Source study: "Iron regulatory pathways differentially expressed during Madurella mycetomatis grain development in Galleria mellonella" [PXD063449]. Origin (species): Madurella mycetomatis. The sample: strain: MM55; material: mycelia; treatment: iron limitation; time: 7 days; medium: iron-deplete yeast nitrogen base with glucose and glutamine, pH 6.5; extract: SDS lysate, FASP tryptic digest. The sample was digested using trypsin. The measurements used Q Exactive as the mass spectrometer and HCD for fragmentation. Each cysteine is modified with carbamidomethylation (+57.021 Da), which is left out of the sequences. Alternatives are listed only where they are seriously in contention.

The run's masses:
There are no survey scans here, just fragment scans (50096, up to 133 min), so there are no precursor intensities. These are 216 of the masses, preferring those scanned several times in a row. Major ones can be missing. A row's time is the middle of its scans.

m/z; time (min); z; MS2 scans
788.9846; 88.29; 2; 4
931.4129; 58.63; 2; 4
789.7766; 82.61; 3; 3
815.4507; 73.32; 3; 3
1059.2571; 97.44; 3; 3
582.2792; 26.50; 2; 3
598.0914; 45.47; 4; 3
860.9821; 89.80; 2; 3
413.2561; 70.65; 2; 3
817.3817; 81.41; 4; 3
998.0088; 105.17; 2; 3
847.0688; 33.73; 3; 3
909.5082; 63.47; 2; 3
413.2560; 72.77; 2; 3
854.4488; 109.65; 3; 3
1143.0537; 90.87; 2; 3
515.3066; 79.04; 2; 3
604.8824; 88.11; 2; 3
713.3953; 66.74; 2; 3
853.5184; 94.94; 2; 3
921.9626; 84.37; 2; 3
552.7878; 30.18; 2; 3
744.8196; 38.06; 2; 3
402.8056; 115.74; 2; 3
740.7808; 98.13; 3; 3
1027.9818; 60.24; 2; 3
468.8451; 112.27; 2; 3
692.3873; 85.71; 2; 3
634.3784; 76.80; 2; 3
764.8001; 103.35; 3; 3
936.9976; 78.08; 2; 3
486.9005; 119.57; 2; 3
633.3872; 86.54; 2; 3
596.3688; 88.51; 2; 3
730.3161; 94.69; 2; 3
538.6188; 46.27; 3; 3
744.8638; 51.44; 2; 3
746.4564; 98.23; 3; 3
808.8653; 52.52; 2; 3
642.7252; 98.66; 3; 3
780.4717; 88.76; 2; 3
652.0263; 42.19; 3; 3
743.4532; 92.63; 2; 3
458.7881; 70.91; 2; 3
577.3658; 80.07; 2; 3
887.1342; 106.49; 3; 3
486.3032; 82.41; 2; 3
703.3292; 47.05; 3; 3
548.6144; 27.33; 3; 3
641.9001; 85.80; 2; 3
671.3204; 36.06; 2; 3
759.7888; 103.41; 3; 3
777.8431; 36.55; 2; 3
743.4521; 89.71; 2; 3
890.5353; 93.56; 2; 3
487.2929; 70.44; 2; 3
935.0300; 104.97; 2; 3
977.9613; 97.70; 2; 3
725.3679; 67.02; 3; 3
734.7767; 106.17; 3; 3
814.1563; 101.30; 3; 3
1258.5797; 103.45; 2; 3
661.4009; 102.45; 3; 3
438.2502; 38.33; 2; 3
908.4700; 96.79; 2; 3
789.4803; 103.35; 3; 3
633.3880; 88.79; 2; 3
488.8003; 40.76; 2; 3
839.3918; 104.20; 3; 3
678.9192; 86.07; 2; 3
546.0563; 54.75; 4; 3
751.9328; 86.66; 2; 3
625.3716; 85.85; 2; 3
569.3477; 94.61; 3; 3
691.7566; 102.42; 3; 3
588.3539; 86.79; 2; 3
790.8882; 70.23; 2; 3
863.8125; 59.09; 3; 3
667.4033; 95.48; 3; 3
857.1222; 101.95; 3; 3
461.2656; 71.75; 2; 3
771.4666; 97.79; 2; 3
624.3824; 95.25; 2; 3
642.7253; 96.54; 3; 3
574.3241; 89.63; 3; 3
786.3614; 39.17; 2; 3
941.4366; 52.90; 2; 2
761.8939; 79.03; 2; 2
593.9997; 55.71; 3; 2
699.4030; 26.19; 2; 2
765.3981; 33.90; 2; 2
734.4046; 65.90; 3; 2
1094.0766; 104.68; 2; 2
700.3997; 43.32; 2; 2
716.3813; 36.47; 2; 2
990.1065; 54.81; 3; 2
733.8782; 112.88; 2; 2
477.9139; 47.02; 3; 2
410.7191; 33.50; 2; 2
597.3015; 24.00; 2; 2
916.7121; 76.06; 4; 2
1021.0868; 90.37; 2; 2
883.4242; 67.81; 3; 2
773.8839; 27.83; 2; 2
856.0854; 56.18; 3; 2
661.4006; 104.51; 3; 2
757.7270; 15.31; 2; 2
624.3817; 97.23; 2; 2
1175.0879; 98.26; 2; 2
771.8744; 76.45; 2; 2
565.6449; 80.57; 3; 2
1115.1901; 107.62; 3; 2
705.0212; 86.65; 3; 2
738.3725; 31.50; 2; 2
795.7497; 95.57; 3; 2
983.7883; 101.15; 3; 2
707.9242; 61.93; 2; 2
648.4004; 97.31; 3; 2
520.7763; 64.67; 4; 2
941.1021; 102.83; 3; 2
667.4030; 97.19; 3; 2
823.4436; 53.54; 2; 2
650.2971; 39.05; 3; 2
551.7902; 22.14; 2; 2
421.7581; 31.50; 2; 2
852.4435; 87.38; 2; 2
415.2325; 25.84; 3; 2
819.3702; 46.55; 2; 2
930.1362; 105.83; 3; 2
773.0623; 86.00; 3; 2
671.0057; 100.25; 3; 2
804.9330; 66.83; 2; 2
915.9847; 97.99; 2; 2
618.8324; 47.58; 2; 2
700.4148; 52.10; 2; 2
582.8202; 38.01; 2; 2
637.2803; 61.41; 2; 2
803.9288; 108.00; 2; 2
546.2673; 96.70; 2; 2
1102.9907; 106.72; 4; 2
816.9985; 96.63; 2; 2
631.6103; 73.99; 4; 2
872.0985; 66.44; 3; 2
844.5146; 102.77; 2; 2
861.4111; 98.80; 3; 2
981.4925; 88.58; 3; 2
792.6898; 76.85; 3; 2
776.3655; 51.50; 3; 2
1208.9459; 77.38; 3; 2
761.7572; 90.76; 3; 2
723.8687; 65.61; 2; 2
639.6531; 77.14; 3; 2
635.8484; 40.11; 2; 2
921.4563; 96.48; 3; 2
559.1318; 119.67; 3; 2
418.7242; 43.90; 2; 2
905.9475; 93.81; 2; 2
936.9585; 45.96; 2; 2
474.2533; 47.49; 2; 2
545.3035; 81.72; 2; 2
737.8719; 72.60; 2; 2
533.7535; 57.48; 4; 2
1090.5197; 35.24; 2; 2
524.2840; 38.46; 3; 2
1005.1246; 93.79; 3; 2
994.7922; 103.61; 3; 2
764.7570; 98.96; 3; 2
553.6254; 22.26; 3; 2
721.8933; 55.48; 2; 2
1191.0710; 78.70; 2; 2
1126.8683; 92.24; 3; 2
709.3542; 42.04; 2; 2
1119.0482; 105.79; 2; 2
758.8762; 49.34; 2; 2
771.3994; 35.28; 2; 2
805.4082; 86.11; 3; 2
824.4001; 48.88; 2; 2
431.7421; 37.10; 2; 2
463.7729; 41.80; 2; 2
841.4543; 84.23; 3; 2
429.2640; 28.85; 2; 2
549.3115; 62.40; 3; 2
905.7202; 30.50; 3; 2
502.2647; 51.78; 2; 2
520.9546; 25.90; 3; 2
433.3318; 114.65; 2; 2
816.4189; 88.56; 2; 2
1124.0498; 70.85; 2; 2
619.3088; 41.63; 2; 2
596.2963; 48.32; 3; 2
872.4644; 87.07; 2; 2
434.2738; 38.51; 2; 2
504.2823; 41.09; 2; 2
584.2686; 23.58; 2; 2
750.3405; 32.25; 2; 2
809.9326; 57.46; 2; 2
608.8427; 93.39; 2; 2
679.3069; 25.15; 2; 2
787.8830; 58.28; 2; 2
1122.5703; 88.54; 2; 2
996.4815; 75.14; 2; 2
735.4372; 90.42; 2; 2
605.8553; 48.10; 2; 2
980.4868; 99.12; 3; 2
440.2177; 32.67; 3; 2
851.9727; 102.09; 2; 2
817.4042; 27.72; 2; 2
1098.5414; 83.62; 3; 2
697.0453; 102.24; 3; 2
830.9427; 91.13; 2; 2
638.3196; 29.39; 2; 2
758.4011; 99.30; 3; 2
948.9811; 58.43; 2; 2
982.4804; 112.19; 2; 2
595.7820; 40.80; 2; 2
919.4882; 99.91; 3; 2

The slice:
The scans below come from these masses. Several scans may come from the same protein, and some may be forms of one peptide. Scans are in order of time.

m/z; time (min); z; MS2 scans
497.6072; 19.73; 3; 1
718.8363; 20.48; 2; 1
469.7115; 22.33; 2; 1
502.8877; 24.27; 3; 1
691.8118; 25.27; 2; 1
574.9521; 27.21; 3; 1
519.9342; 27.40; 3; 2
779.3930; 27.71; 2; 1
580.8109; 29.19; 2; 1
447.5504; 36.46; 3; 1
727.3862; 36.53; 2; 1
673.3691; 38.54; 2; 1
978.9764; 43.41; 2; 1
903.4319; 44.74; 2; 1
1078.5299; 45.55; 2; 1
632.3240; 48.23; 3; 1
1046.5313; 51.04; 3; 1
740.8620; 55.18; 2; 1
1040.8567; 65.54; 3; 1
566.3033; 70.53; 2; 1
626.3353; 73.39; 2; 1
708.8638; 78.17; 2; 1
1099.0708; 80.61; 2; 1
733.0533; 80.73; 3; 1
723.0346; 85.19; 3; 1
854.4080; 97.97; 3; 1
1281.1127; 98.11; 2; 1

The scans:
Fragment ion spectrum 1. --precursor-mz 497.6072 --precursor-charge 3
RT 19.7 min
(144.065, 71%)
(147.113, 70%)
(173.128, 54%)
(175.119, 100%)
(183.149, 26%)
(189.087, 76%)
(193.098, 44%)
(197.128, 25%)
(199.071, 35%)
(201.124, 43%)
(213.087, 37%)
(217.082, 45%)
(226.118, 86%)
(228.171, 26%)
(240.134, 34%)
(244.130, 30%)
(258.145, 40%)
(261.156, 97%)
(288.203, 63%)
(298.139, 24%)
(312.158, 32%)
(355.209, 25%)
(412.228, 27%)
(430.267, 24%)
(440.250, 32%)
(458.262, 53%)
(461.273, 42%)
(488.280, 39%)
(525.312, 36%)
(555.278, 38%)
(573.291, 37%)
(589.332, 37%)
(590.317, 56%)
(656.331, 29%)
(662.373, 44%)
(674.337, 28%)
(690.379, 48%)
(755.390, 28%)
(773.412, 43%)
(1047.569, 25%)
Suggested sequence: DTVKETVKETVNK (0.99)
Peak identities: y1 = 147.113 | internal TV-CO = 173.128 | a2 = 189.087 | b2-H2O = 199.071 | internal TV = 201.124 | b2 = 217.082 | internal VK = 228.171 | internal KE-H2O = 240.134 | y2-NH3 = 244.130 | internal KE = 258.145 | y2 = 261.156 | b3-H2O = 298.139 | internal TVKE = 458.262 | y4 = 461.273 | b5-H2O = 555.278 | b5 = 573.291 | y5 = 590.317 | b6-H2O = 656.331 | b6 = 674.337 | b7-H2O = 755.390 | b7 = 773.412 | y9 = 1047.569

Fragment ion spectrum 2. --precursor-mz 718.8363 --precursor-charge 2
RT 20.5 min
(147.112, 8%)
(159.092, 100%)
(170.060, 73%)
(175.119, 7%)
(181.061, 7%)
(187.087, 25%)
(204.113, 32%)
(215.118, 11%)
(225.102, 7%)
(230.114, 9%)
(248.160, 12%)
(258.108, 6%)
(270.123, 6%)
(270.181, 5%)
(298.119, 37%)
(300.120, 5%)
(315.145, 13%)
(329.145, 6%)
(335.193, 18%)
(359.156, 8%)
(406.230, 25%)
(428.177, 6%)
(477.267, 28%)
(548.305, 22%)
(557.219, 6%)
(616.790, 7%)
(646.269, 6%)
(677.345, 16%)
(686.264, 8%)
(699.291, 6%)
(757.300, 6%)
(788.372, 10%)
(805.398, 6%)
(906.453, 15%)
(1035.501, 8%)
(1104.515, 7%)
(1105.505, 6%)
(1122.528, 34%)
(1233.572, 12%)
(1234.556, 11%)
Suggested sequence: WQSETQEAAASTK (0.99)
Peak identities: y1 = 147.112 | W immonium = 159.092 | internal TQ = 230.114 | y2 = 248.160 | internal QE = 258.108 | b2-NH3 = 298.119 | b2 = 315.145 | internal QEA = 329.145 | y3 = 335.193 | internal ETQ = 359.156 | y4 = 406.230 | y5 = 477.267 | y6 = 548.305 | y12-H2O^2+ = 616.790 | y7 = 677.345 | y8-NH3 = 788.372 | y8 = 805.398 | y9 = 906.453 | y10 = 1035.501 | y11-H2O = 1104.515 | y11-NH3 = 1105.505 | y11 = 1122.528

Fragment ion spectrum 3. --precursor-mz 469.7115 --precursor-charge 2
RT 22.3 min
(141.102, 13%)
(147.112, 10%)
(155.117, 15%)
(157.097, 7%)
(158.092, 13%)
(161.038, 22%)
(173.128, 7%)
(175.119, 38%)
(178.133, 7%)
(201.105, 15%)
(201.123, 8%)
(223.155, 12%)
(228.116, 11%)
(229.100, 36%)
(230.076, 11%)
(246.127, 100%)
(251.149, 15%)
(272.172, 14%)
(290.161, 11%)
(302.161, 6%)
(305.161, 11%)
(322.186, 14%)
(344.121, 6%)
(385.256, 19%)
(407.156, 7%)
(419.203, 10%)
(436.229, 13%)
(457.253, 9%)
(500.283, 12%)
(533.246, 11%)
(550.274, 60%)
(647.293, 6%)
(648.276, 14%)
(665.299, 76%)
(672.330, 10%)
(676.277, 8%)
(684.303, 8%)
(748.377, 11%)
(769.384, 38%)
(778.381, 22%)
Suggested sequence: CLDNNFR (0.99)
Peak identities: y1-NH3 = 158.092 | y1 = 175.119 | internal DN = 230.076 | a2 = 246.127 | y2-NH3 = 305.161 | y2 = 322.186 | internal DNN = 344.121 | y3-NH3 = 419.203 | y3 = 436.229 | y4-NH3 = 533.246 | y4 = 550.274 | y5-H2O = 647.293 | y5-NH3 = 648.276 | y5 = 665.299 | y6 = 778.381

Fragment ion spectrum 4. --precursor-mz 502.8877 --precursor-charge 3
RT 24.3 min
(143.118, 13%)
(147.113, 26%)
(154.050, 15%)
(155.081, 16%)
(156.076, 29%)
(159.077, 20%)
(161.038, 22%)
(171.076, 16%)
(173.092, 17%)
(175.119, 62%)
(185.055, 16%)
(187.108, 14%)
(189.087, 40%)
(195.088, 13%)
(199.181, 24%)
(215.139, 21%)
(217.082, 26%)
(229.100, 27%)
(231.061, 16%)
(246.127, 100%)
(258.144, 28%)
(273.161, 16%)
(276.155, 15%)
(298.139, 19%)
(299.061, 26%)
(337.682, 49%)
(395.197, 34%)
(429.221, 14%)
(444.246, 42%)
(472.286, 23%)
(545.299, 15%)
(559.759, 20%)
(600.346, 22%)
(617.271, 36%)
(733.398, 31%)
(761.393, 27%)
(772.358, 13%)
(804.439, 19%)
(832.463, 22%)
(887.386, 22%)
Suggested sequence: CLDDVDDEVRDR (0.99)
Peak identities: y1 = 175.119 | a2 = 246.127 | y4^2+ = 273.161 | y5^2+ = 337.682 | y6^2+ = 395.197 | y3-NH3 = 429.221 | y9^2+ = 559.759 | y10^2+ = 617.271 | y6-NH3 = 772.358 | y7-NH3 = 887.386

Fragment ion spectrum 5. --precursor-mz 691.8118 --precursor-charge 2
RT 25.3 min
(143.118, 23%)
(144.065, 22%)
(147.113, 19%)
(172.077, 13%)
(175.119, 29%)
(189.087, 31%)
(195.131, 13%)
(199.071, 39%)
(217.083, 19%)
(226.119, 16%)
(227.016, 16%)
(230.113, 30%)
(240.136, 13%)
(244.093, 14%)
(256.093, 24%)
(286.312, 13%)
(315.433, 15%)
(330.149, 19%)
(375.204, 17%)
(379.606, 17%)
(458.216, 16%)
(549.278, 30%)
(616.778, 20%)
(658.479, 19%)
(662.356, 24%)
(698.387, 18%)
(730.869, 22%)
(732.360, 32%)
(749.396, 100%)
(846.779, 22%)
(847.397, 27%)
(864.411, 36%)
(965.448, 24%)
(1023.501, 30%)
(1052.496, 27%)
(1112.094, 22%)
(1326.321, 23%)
Suggested sequence: DTGGSTDSIYRPN (0.99)
Peak identities: a2 = 189.087 | b2-H2O = 199.071 | b2 = 217.083 | y2 = 230.113 | b3-H2O = 256.093 | y6^2+ = 375.204 | y4 = 549.278 | b12-H2O^2+ = 616.778 | y5 = 662.356 | y6-NH3 = 732.360 | y6 = 749.396 | y7-NH3 = 847.397 | y7 = 864.411 | y9 = 1052.496

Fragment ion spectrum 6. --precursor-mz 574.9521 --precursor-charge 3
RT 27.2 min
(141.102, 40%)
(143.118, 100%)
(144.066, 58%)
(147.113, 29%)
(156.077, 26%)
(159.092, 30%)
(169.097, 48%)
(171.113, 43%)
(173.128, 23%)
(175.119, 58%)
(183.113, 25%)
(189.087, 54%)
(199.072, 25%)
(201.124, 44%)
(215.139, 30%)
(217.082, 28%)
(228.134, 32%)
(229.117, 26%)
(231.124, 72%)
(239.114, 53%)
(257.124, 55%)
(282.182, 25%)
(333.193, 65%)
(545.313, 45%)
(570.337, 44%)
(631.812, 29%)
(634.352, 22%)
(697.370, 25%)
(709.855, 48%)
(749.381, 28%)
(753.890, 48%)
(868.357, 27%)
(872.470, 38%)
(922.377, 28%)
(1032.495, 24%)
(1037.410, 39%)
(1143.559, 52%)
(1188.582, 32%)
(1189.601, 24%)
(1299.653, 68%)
Relative to scan 5, the neutral mass is about 340.23 Da heavier. The peaks in common include scan 5's b2. Shifted by that mass, divided by the ion's charge: that scan's y2 to 570.337 (y5 here), y6^2+ to 545.313 (y9^2+ here).
Suggested sequence: DTGGSTDSIYRPNAIR (0.90)
Peak identities: y1 = 175.119 | a2 = 189.087 | b2-H2O = 199.072 | b2 = 217.082 | y9^2+ = 545.313 | y5 = 570.337 | y14^2+ = 753.890 | y7-NH3 = 872.470

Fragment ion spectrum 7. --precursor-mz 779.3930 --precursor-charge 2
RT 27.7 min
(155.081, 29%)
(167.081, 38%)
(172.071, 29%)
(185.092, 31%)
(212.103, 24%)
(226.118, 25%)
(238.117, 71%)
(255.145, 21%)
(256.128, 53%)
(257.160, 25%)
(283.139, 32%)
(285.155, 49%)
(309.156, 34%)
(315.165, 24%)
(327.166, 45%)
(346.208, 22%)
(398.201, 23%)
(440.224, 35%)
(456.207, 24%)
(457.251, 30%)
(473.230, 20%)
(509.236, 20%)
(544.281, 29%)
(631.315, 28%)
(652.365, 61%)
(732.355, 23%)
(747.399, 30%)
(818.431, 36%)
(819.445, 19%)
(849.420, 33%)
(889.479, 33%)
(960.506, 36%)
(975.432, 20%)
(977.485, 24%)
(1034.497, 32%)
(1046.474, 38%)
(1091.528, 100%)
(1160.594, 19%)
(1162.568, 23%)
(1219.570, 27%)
Suggested sequence: AAPSAAEAAASATAAAQK (0.90)
Peak identities: internal APS-H2O = 238.117 | internal APS = 256.128 | y2-H2O = 257.160 | b4-H2O = 309.156 | internal ATAA = 315.165 | b4 = 327.166 | y3 = 346.208 | b5 = 398.201 | internal PSAAE = 456.207 | y8 = 747.399 | y9 = 818.431 | y10 = 889.479 | y11 = 960.506 | y13 = 1160.594
Likely co-fragmented peptide: LAGPGAGGGAAFSSPGQR (2+, m/z 779.39): y4 = 457.251 | y5 = 544.281 | y6 = 631.315 | y8 = 849.420 | y10 = 977.485 | y11 = 1034.497 | y12 = 1091.528

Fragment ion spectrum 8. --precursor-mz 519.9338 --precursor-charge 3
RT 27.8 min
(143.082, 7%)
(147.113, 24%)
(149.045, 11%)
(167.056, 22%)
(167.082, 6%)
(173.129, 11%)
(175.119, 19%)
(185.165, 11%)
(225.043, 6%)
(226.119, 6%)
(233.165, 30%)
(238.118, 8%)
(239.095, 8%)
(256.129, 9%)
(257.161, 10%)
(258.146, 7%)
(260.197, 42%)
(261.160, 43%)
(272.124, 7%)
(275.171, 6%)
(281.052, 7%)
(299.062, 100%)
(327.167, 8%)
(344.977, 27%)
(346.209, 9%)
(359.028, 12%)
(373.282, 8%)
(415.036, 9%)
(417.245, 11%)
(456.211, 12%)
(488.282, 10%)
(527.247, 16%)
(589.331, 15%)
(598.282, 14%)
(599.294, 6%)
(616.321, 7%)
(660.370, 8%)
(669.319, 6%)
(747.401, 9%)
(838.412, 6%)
The same neutral mass as scan 7, at another charge and at about the same time. Recurring here: scan 7's b4, y3 and y8.
Suggested sequence: AAPSAAEAAASATAAAQK (0.99)
Peak identities: b2 = 143.082 | y1 = 147.113 | internal APS-H2O = 238.118 | internal APS = 256.129 | y2-H2O = 257.161 | y2-NH3 = 258.146 | internal AAE = 272.124 | y2 = 275.171 | b4 = 327.167 | y3 = 346.209 | y4 = 417.245 | internal PSAAE = 456.211 | y5 = 488.282 | internal PSAAEA = 527.247 | y6 = 589.331 | b7 = 598.282 | y14^2+ = 616.321 | y7 = 660.370 | b8 = 669.319 | y8 = 747.401

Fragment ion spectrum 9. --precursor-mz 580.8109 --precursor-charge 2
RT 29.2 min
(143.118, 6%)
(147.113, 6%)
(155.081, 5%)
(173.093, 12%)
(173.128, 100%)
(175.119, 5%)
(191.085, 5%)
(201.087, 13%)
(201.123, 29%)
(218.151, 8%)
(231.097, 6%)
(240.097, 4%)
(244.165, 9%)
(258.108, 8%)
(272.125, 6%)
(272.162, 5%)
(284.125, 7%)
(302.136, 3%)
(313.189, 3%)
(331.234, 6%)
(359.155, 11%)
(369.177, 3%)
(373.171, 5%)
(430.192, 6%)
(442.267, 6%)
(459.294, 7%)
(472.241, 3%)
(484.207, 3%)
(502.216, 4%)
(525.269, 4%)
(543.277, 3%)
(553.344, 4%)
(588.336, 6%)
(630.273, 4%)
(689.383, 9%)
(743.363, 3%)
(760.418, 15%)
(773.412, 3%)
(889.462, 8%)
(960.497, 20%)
Suggested sequence: SIAEATEQLAK (0.99)
Peak identities: y1 = 147.113 | internal AT-H2O = 155.081 | internal AT = 173.093 | a2 = 173.128 | internal AE = 201.087 | b2 = 201.123 | y2 = 218.151 | internal TE = 231.097 | internal EQ-H2O = 240.097 | a3 = 244.165 | internal EQ = 258.108 | internal AEA = 272.125 | b3 = 272.162 | internal EAT-H2O = 284.125 | internal EAT = 302.136 | internal QLA = 313.189 | y3 = 331.234 | internal TEQ = 359.155 | internal AEAT = 373.171 | internal ATEQ = 430.192 | y4-NH3 = 442.267 | y4 = 459.294 | b5 = 472.241 | y5 = 588.336 | y6 = 689.383 | y7 = 760.418 | y8 = 889.462 | y9 = 960.497

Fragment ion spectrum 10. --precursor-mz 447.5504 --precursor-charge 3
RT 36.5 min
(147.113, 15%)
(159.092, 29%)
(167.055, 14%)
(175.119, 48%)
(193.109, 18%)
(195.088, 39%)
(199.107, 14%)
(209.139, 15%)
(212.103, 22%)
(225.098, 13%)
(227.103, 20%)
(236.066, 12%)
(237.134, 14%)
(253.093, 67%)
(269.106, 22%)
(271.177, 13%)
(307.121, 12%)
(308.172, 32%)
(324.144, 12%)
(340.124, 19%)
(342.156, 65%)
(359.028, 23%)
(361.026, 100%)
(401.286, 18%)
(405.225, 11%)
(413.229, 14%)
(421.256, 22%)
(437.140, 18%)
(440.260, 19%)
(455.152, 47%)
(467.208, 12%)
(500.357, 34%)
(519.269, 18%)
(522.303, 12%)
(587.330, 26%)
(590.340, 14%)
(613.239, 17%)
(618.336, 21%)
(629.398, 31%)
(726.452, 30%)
Suggested sequence: DHSDWLFGHVK (0.99)
Peak identities: y1 = 147.113 | W immonium = 159.092 | a2 = 225.098 | b2 = 253.093 | b3 = 340.124 | internal FGH = 342.156 | b4-H2O = 437.140 | y4 = 440.260 | b4 = 455.152 | y5 = 587.330

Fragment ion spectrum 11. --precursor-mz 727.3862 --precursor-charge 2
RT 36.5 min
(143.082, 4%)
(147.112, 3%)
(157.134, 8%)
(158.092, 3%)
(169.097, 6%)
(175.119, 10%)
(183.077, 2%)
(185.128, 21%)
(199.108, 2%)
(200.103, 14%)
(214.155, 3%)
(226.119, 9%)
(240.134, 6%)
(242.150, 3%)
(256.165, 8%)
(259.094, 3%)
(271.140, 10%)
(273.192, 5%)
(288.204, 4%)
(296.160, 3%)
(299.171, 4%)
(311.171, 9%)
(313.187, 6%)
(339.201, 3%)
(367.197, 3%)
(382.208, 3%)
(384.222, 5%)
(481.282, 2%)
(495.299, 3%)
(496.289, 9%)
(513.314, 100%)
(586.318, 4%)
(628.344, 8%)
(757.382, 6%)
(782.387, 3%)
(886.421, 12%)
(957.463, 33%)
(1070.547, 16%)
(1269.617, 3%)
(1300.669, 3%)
Suggested sequence: LAAQLAEEDPQLR (0.99)
Peak identities: internal AA = 143.082 | a2 = 157.134 | y1-NH3 = 158.092 | y1 = 175.119 | b2 = 185.128 | internal AQ = 200.103 | internal QL-CO = 214.155 | internal PQ = 226.119 | internal QL = 242.150 | b3 = 256.165 | internal EE = 259.094 | internal AAQ = 271.140 | y2 = 288.204 | internal AQL = 313.187 | internal PQL = 339.201 | b4-NH3 = 367.197 | b4 = 384.222 | y4-NH3 = 496.289 | y4 = 513.314 | y5 = 628.344 | y6 = 757.382 | y7 = 886.421 | y8 = 957.463 | y9 = 1070.547

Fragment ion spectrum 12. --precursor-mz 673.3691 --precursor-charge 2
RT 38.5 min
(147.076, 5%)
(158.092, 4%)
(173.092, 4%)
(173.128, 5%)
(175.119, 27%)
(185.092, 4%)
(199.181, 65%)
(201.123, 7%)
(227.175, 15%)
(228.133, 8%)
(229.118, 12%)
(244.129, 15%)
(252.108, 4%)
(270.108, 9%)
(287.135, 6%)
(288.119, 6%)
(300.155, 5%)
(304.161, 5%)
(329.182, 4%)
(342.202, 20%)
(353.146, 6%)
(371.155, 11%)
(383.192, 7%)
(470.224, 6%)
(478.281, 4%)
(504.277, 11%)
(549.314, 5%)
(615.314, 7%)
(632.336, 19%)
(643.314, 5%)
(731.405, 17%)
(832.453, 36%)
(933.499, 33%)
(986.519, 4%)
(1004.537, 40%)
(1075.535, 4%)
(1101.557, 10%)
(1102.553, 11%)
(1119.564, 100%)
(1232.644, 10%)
Suggested sequence: IIDATTVQSIER (0.99)
Peak identities: y1-NH3 = 158.092 | internal AT = 173.092 | internal TV-CO = 173.128 | y1 = 175.119 | a2 = 199.181 | internal TV = 201.123 | b2 = 227.175 | internal VQ = 228.133 | internal ID = 229.118 | internal DAT-H2O = 270.108 | y2-NH3 = 287.135 | internal DAT = 288.119 | internal IDA = 300.155 | y2 = 304.161 | internal TVQ = 329.182 | b3 = 342.202 | y4 = 504.277 | y5-NH3 = 615.314 | y5 = 632.336 | y6 = 731.405 | y7 = 832.453 | y8 = 933.499 | y9-H2O = 986.519 | y9 = 1004.537 | y10-H2O = 1101.557 | y10-H2O isotope = 1102.553 | y10 = 1119.564 | y11 = 1232.644

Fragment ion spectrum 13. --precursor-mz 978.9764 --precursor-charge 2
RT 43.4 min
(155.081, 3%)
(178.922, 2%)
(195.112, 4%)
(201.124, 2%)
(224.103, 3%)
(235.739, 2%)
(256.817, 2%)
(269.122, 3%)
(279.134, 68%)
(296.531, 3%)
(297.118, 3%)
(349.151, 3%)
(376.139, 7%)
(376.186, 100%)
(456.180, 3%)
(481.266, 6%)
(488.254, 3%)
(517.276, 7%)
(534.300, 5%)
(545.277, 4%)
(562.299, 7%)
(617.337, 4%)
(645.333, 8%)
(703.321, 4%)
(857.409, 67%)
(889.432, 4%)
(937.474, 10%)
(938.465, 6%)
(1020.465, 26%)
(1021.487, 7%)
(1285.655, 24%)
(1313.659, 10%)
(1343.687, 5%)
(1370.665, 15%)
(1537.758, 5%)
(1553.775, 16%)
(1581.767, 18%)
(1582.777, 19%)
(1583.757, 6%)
Suggested sequence: GSSTVGRPDYPPVGPNPPY (0.90)
Peak identities: internal GP = 155.081 | internal PP = 195.112 | internal TV = 201.124 | internal GPN = 269.122 | y2 = 279.134 | y3 = 376.186 | internal PPVGPN = 562.299 | a7 = 617.337 | b7 = 645.333 | b9 = 857.409 | y9 = 937.474 | b10 = 1020.465 | a13 = 1285.655 | b13 = 1313.659 | b14 = 1370.665 | a16 = 1553.775 | b16 = 1581.767 | b16 isotope = 1582.777

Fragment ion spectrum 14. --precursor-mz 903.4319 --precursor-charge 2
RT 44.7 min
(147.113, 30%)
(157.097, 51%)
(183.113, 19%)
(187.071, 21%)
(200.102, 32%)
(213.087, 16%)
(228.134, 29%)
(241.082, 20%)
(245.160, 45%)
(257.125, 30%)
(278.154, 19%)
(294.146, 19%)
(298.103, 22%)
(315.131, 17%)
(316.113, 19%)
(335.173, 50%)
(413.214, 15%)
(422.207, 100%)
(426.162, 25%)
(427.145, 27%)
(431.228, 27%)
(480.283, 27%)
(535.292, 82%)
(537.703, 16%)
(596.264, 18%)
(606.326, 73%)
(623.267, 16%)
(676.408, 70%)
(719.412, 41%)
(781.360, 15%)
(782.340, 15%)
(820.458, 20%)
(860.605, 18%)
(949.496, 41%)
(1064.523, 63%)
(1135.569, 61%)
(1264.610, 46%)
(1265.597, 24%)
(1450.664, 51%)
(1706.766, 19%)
Suggested sequence: VGAQGEEADETLALSGMK (0.99)
Peak identities: y1 = 147.113 | b2 = 157.097 | internal GE = 187.071 | internal AQ = 200.102 | b3 = 228.134 | internal GAQ = 257.125 | y2 = 278.154 | internal GEE-H2O = 298.103 | internal QGE = 315.131 | internal GEE = 316.113 | y3 = 335.173 | b5 = 413.214 | y4 = 422.207 | y5 = 535.292 | y6 = 606.326 | y7 = 719.412 | y15-NH3^2+ = 781.360 | y8 = 820.458 | y9 = 949.496 | y10 = 1064.523 | y11 = 1135.569 | y12 = 1264.610 | y14 = 1450.664 | y17 = 1706.766

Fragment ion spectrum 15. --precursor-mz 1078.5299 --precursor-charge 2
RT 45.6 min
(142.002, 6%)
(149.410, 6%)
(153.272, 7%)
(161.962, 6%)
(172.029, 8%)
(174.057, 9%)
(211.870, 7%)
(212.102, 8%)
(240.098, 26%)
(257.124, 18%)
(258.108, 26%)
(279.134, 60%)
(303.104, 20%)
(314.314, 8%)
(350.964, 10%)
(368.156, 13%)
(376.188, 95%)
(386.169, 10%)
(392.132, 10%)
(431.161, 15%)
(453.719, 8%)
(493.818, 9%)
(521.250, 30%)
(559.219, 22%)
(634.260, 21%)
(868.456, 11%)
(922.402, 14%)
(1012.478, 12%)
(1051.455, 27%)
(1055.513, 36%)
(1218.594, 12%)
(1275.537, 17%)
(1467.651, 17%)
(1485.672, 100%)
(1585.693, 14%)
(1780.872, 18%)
Suggested sequence: TPGSSTVGRPDYPPVGPNPPY at M+1 (0.60); or none of these (0.40)
Peak identities: y2 = 279.134 | y3 = 376.188 | b11 = 1055.513 | b12 = 1218.594

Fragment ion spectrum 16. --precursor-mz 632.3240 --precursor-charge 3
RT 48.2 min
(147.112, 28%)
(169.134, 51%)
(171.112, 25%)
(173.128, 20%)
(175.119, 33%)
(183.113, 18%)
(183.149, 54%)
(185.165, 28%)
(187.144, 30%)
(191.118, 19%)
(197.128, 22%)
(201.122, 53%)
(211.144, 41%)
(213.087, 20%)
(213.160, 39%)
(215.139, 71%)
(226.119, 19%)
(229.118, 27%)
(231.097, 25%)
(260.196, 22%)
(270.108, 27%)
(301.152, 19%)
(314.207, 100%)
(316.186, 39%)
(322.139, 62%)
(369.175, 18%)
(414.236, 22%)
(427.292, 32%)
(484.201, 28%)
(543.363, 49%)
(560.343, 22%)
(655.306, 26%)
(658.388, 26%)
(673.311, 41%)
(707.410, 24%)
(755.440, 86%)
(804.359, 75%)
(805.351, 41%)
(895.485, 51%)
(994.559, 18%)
Suggested sequence: KVDGEGSMPVSTFSNVLK (0.90)
Peak identities: y1 = 147.112 | b2-NH3 = 211.144 | y2 = 260.196 | internal SNV = 301.152 | internal SNVL = 414.236 | y5 = 560.343 | b7-H2O = 655.306 | b7 = 673.311 | y6 = 707.410 | b8 = 804.359 | y8 = 895.485 | y9 = 994.559

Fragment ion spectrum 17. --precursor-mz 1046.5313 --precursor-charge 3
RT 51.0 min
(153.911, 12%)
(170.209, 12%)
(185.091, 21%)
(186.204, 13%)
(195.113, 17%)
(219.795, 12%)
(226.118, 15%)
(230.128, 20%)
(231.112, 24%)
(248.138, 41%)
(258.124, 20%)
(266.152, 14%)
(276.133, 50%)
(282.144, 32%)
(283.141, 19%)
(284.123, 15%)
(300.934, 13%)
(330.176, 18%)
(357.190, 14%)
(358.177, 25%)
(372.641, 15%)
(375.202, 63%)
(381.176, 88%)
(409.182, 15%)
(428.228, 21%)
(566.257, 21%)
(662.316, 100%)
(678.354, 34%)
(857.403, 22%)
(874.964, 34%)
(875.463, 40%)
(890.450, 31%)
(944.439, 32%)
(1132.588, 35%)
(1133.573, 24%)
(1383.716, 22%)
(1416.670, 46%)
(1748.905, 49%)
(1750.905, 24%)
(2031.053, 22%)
Suggested sequence: QFVAPPSPPADPANPPATHIEIEQTGTGGIK (0.60); or none of these (0.40)
Peak identities: a2 = 248.138 | b2-H2O = 258.124 | internal APP = 266.152 | b2 = 276.133 | internal PPS = 282.144 | internal PAN = 283.141 | internal PAD = 284.123 | b3-H2O = 357.190 | b3-NH3 = 358.177 | b3 = 375.202 | internal PPAD = 381.176 | b4-H2O = 428.228 | internal PADPAN = 566.257 | y17^2+ = 874.964 | y17^2+ isotope = 875.463 | y9 = 890.450 | y11 = 1132.588 | y17 = 1748.905 | y20 = 2031.053

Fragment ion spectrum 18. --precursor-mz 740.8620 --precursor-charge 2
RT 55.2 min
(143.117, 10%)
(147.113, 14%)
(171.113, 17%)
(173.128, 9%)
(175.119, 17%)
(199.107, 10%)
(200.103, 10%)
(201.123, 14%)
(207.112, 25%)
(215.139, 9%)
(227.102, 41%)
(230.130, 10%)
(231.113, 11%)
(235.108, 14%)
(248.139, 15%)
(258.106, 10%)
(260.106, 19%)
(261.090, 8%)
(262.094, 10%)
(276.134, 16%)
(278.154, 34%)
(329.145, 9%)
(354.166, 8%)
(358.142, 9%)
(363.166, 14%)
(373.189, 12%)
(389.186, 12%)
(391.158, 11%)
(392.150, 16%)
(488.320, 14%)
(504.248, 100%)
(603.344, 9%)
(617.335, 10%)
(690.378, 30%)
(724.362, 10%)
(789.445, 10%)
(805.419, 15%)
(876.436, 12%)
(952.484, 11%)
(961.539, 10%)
Suggested sequence: YAQELMQIPEMK (0.99)
Peak identities: y1 = 147.113 | a2 = 207.112 | b2 = 235.108 | y2 = 278.154 | internal AQE = 329.145 | internal PEM = 358.142 | b3 = 363.166 | internal LMQ = 373.189 | y3-H2O = 389.186 | y4 = 504.248 | y5 = 617.335 | y7 = 876.436

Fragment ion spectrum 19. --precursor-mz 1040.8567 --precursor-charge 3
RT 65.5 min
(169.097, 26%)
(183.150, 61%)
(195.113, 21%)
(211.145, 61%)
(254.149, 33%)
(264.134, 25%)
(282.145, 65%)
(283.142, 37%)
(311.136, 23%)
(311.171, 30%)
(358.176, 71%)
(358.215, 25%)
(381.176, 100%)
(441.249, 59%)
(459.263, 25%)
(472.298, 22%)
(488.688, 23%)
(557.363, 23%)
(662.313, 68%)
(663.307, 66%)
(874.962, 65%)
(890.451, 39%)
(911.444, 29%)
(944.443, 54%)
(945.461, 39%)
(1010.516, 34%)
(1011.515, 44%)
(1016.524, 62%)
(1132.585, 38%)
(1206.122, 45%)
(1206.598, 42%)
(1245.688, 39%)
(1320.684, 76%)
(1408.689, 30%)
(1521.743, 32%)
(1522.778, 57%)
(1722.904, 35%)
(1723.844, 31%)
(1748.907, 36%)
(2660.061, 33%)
Suggested sequence: (-17.03)-QFVAPPSPPADPANPPATHIEIEQTGTGGIK (0.60); or none of these (0.40)
Peak identities: b3 = 358.176 | y17^2+ = 874.962 | y9 = 890.451 | y11 = 1132.585 | y24^2+ = 1206.122 | y12 = 1245.688 | y17 = 1748.907

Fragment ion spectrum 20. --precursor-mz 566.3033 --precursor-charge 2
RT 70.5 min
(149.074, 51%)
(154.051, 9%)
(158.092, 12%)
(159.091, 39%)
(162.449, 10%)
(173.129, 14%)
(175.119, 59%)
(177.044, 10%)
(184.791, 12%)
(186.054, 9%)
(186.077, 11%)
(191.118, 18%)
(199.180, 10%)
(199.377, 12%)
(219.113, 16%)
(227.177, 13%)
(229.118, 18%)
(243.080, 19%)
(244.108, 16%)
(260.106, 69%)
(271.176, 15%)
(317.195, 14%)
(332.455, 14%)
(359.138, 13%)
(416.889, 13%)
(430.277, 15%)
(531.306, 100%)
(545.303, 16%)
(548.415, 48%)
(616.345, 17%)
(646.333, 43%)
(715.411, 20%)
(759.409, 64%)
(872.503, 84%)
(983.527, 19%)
Suggested sequence: MQLLDGWLR (0.99)
Peak identities: y1-NH3 = 158.092 | W immonium = 159.091 | y1 = 175.119 | internal LL-CO = 199.180 | internal LL = 227.177 | internal LD = 229.118 | b2-NH3 = 243.080 | internal GW = 244.108 | b2 = 260.106 | y2-NH3 = 271.176 | internal DGW = 359.138 | y4 = 531.306 | y5 = 646.333 | y6 = 759.409 | y7 = 872.503 | y8-NH3 = 983.527

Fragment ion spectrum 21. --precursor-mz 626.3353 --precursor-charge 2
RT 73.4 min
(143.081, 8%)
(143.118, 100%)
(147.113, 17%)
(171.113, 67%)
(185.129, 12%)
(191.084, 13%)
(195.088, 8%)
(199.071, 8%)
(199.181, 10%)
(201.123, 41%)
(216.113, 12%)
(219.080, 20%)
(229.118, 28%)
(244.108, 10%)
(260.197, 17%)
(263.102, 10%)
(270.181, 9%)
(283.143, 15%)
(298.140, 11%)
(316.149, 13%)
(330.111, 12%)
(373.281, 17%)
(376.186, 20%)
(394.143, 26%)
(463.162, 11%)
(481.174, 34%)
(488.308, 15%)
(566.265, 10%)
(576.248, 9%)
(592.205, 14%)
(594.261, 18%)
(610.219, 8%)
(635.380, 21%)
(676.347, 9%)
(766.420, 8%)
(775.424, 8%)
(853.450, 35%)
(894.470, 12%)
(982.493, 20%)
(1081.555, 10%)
Suggested sequence: AVVESMFDLIK (0.99)
Peak identities: a2 = 143.118 | y1 = 147.113 | b2 = 171.113 | internal SM-CO = 191.084 | internal VE-CO = 201.123 | internal SM = 219.080 | internal VE = 229.118 | y2 = 260.197 | internal FD = 263.102 | b3 = 270.181 | internal VES-H2O = 298.140 | internal VES = 316.149 | y3 = 373.281 | internal FDL = 376.186 | internal MFD = 394.143 | internal SMFD = 481.174 | y4 = 488.308 | y5 = 635.380 | y6 = 766.420 | y7 = 853.450 | y8 = 982.493 | y9 = 1081.555

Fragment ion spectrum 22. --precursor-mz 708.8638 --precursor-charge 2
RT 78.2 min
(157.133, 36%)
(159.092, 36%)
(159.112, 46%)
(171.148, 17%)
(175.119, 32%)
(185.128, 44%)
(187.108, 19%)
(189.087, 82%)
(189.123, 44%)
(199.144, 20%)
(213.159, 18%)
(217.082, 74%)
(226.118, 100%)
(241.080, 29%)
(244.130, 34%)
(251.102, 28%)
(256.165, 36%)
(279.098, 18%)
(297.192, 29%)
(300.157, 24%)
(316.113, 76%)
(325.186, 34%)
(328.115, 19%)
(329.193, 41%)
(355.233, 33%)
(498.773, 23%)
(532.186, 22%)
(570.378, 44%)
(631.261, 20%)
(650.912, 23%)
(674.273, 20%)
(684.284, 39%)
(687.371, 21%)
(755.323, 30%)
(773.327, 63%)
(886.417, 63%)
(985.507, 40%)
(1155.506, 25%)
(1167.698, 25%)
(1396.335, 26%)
Suggested sequence: SEEEGVAALVVGSVA (0.90)
Peak identities: a2 = 189.087 | y2 = 189.123 | b2 = 217.082 | internal VGS-H2O = 226.118 | internal VGS = 244.130 | internal AAL = 256.165 | internal EEG = 316.113 | b3-H2O = 328.115 | internal VAAL = 355.233 | b5 = 532.186 | b6 = 631.261 | b7-H2O = 684.284 | b8-H2O = 755.323 | b8 = 773.327 | b9 = 886.417

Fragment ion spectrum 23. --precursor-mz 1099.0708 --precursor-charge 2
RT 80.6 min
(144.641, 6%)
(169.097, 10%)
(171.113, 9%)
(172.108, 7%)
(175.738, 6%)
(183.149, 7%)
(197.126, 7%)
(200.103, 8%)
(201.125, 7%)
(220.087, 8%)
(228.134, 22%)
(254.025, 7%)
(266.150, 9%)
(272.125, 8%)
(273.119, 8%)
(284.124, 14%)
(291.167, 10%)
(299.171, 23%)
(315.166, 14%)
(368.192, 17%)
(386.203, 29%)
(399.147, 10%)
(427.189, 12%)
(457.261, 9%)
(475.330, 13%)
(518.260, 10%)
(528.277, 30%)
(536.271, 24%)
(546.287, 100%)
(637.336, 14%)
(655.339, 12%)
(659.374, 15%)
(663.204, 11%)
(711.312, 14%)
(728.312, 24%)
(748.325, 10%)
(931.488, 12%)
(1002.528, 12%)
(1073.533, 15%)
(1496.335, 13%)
Suggested sequence: GGLVGEAAVAVAEAATGNLPGTSGK (0.90)
Peak identities: b3 = 228.134 | internal EAA = 272.125 | internal TGN = 273.119 | y3 = 291.167 | internal TGNL = 386.203 | y6-H2O = 528.277 | y6 = 546.287 | b8-H2O = 637.336 | b8 = 655.339 | y7 = 659.374 | y10 = 931.488 | y11 = 1002.528

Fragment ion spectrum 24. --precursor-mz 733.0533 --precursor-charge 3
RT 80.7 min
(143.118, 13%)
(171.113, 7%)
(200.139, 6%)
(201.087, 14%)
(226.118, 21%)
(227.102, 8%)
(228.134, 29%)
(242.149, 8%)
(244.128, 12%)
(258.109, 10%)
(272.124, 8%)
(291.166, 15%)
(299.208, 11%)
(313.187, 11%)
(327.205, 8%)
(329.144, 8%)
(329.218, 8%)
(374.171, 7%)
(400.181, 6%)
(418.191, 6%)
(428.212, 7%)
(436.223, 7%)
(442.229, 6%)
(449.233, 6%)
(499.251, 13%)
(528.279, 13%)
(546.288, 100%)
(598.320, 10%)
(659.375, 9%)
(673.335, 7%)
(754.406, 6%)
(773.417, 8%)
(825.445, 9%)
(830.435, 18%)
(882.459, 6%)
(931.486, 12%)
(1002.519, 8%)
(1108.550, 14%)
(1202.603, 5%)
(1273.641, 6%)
Same neutral mass as scan 23, in a different charge state and at about the same time. The peaks in common include scan 23's b3, y3, y6, y7, y10 and y11.
Suggested sequence: GGLVGEAAVAVAEAATGNLPGTSGK (0.99)
Peak identities: internal GL-CO = 143.118 | internal GL = 171.113 | a3 = 200.139 | internal EA = 201.087 | internal AAT-H2O = 226.118 | b3 = 228.134 | internal AAV = 242.149 | internal AAT = 244.128 | internal GEA = 258.109 | internal EAA = 272.124 | y3 = 291.166 | a4 = 299.208 | internal AAVA = 313.187 | b4 = 327.205 | internal GEAA = 329.144 | internal PGTSG = 400.181 | y5 = 449.233 | y6-H2O = 528.279 | y6 = 546.288 | y7 = 659.375 | b9 = 754.406 | y8 = 773.417 | b10 = 825.445 | y9 = 830.435 | y10 = 931.486 | y11 = 1002.519 | y13 = 1202.603 | y14 = 1273.641

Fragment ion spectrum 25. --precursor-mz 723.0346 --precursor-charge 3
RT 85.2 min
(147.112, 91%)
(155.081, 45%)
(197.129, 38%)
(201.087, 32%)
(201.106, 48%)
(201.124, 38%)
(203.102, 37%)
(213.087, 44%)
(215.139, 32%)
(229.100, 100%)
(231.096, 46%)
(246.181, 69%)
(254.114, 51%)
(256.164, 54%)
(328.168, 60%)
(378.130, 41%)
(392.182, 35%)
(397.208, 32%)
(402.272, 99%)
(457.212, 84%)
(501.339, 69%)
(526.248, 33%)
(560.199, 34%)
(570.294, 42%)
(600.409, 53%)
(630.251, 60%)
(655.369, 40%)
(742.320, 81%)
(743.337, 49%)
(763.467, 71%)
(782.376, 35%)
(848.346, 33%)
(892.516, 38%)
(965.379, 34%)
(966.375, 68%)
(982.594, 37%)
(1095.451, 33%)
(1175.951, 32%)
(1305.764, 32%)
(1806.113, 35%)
Suggested sequence: SSPMVELTEAETEYVVGVVK (0.90)
Peak identities: y1 = 147.112 | y2 = 246.181 | b3-H2O = 254.114 | internal VVG = 256.164 | internal PMV = 328.168 | internal EYV = 392.182 | y4 = 402.272 | internal PMVE = 457.212 | y5 = 501.339 | internal PMVEL = 570.294 | y6 = 600.409 | y7 = 763.467 | y8 = 892.516

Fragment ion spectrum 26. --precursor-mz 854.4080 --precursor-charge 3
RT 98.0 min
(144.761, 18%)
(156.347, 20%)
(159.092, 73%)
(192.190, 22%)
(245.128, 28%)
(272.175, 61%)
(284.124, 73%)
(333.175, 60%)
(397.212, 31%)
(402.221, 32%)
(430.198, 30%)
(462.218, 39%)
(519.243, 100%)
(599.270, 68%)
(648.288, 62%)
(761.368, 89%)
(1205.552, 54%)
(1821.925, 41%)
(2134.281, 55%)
Suggested sequence: WLTPADISDPFLNSGWLEGEGEK (0.90)
Peak identities: W immonium = 159.092 | internal PF = 245.128 | a2 = 272.175 | internal PAD = 284.124 | y3 = 333.175 | internal PADI = 397.212 | y4 = 462.218 | y5 = 519.243 | internal PADISD = 599.270 | y6 = 648.288 | y7 = 761.368 | y11 = 1205.552

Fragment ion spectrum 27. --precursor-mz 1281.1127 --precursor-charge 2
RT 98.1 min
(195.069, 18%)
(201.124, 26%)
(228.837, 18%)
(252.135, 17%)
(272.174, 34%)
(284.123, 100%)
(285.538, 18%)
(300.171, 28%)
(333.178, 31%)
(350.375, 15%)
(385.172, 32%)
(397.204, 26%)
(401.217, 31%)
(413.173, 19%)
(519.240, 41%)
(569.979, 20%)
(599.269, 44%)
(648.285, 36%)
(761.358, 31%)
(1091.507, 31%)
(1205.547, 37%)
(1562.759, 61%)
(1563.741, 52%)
The same neutral mass as scan 26, in a different charge state and at about the same time. Shared peaks include scan 26's y3, y5, y6, y7 and y11.
Suggested sequence: WLTPADISDPFLNSGWLEGEGEK (0.90)
Peak identities: internal IS = 201.124 | a2 = 272.174 | internal PAD = 284.123 | b2 = 300.171 | y3 = 333.178 | internal TPAD = 385.172 | b3 = 401.217 | y5 = 519.240 | internal PADISD = 599.269 | y6 = 648.285 | y7 = 761.358 | y10 = 1091.507 | y11 = 1205.547 | y14 = 1562.759

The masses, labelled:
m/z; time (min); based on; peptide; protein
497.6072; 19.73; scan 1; DTVKETVKETVNK; Peroxisomal membrane protein PMP22 (A0A175W846)
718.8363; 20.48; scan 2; WQSETQEAAASTK; Coatomer subunit gamma (A0A175WG01)
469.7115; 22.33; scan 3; CLDNNFR; LCCL domain-containing protein (A0A175WDQ2)
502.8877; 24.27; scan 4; CLDDVDDEVRDR; Coatomer subunit gamma (A0A175WG01)
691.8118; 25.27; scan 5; DTGGSTDSIYRPN; Coatomer subunit gamma (A0A175WG01)
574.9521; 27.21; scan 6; DTGGSTDSIYRPNAIR; Coatomer subunit gamma (A0A175WG01)
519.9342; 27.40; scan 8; AAPSAAEAAASATAAAQK; Coatomer subunit gamma (A0A175WG01)
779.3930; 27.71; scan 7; AAPSAAEAAASATAAAQK; Coatomer subunit gamma (A0A175WG01)
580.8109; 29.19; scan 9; SIAEATEQLAK; Coatomer subunit gamma (A0A175WG01)
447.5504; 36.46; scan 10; DHSDWLFGHVK; LCCL domain-containing protein (A0A175WDQ2)
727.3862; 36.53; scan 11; LAAQLAEEDPQLR; Coatomer subunit gamma (A0A175WG01)
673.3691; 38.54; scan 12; IIDATTVQSIER; Coatomer subunit gamma (A0A175WG01)
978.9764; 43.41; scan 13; GSSTVGRPDYPPVGPNPPY; Peroxisomal membrane protein PMP22 (A0A175W846)
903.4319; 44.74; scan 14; VGAQGEEADETLALSGMK; Coatomer subunit gamma (A0A175WG01)
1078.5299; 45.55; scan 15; TPGSSTVGRPDYPPVGPNPPY at M+1 (uncertain); Peroxisomal membrane protein PMP22 (A0A175W846), if the peptide is right
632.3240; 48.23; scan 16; KVDGEGSMPVSTFSNVLK; Coatomer subunit gamma (A0A175WG01)
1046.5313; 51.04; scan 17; QFVAPPSPPADPANPPATHIEIEQTGTGGIK (uncertain); LCCL domain-containing protein (A0A175WDQ2), if the peptide is right
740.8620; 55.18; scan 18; YAQELMQIPEMK; Coatomer subunit gamma (A0A175WG01)
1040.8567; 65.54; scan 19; (-17.03)-QFVAPPSPPADPANPPATHIEIEQTGTGGIK (uncertain); LCCL domain-containing protein (A0A175WDQ2), if the peptide is right
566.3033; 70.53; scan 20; MQLLDGWLR; Coatomer subunit gamma (A0A175WG01)
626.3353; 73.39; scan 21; AVVESMFDLIK; Coatomer subunit gamma (A0A175WG01)
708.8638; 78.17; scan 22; SEEEGVAALVVGSVA; Coatomer subunit gamma (A0A175WG01)
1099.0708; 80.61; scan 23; GGLVGEAAVAVAEAATGNLPGTSGK; Peroxisomal membrane protein PMP22 (A0A175W846)
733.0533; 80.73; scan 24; GGLVGEAAVAVAEAATGNLPGTSGK; Peroxisomal membrane protein PMP22 (A0A175W846)
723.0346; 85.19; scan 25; SSPMVELTEAETEYVVGVVK; Coatomer subunit gamma (A0A175WG01)
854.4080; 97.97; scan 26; WLTPADISDPFLNSGWLEGEGEK; LCCL domain-containing protein (A0A175WDQ2)
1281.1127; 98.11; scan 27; WLTPADISDPFLNSGWLEGEGEK; LCCL domain-containing protein (A0A175WDQ2)

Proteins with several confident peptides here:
- Scans 1, 13, 23 and 24: 3 peptides of Peroxisomal membrane protein PMP22 (MMYC01_203325, A0A175W846). These scans cover residues 8-45 and 261-279 of its 279 residues. Scan 15 may belong here too.
- Scans 2, 4, 5, 6, 7, 8, 9, 11, 12, 14, 16, 18, 20, 21, 22 and 25: 15 peptides of Coatomer subunit gamma (MMYC01_200801, A0A175WG01). These scans cover residues 107-122, 127-138, 173-185, 253-265, 269-277, 433-443, 535-546, 635-664, 672-691, 753-770, 820-848 and 903-917 of its 917 residues.
- Scans 3, 10, 26 and 27: 3 peptides of LCCL domain-containing protein (MMYC01_202320, A0A175WDQ2). These scans cover residues 91-108 and 113-135 of its 201 residues. Scans 17 and 19 may belong here too.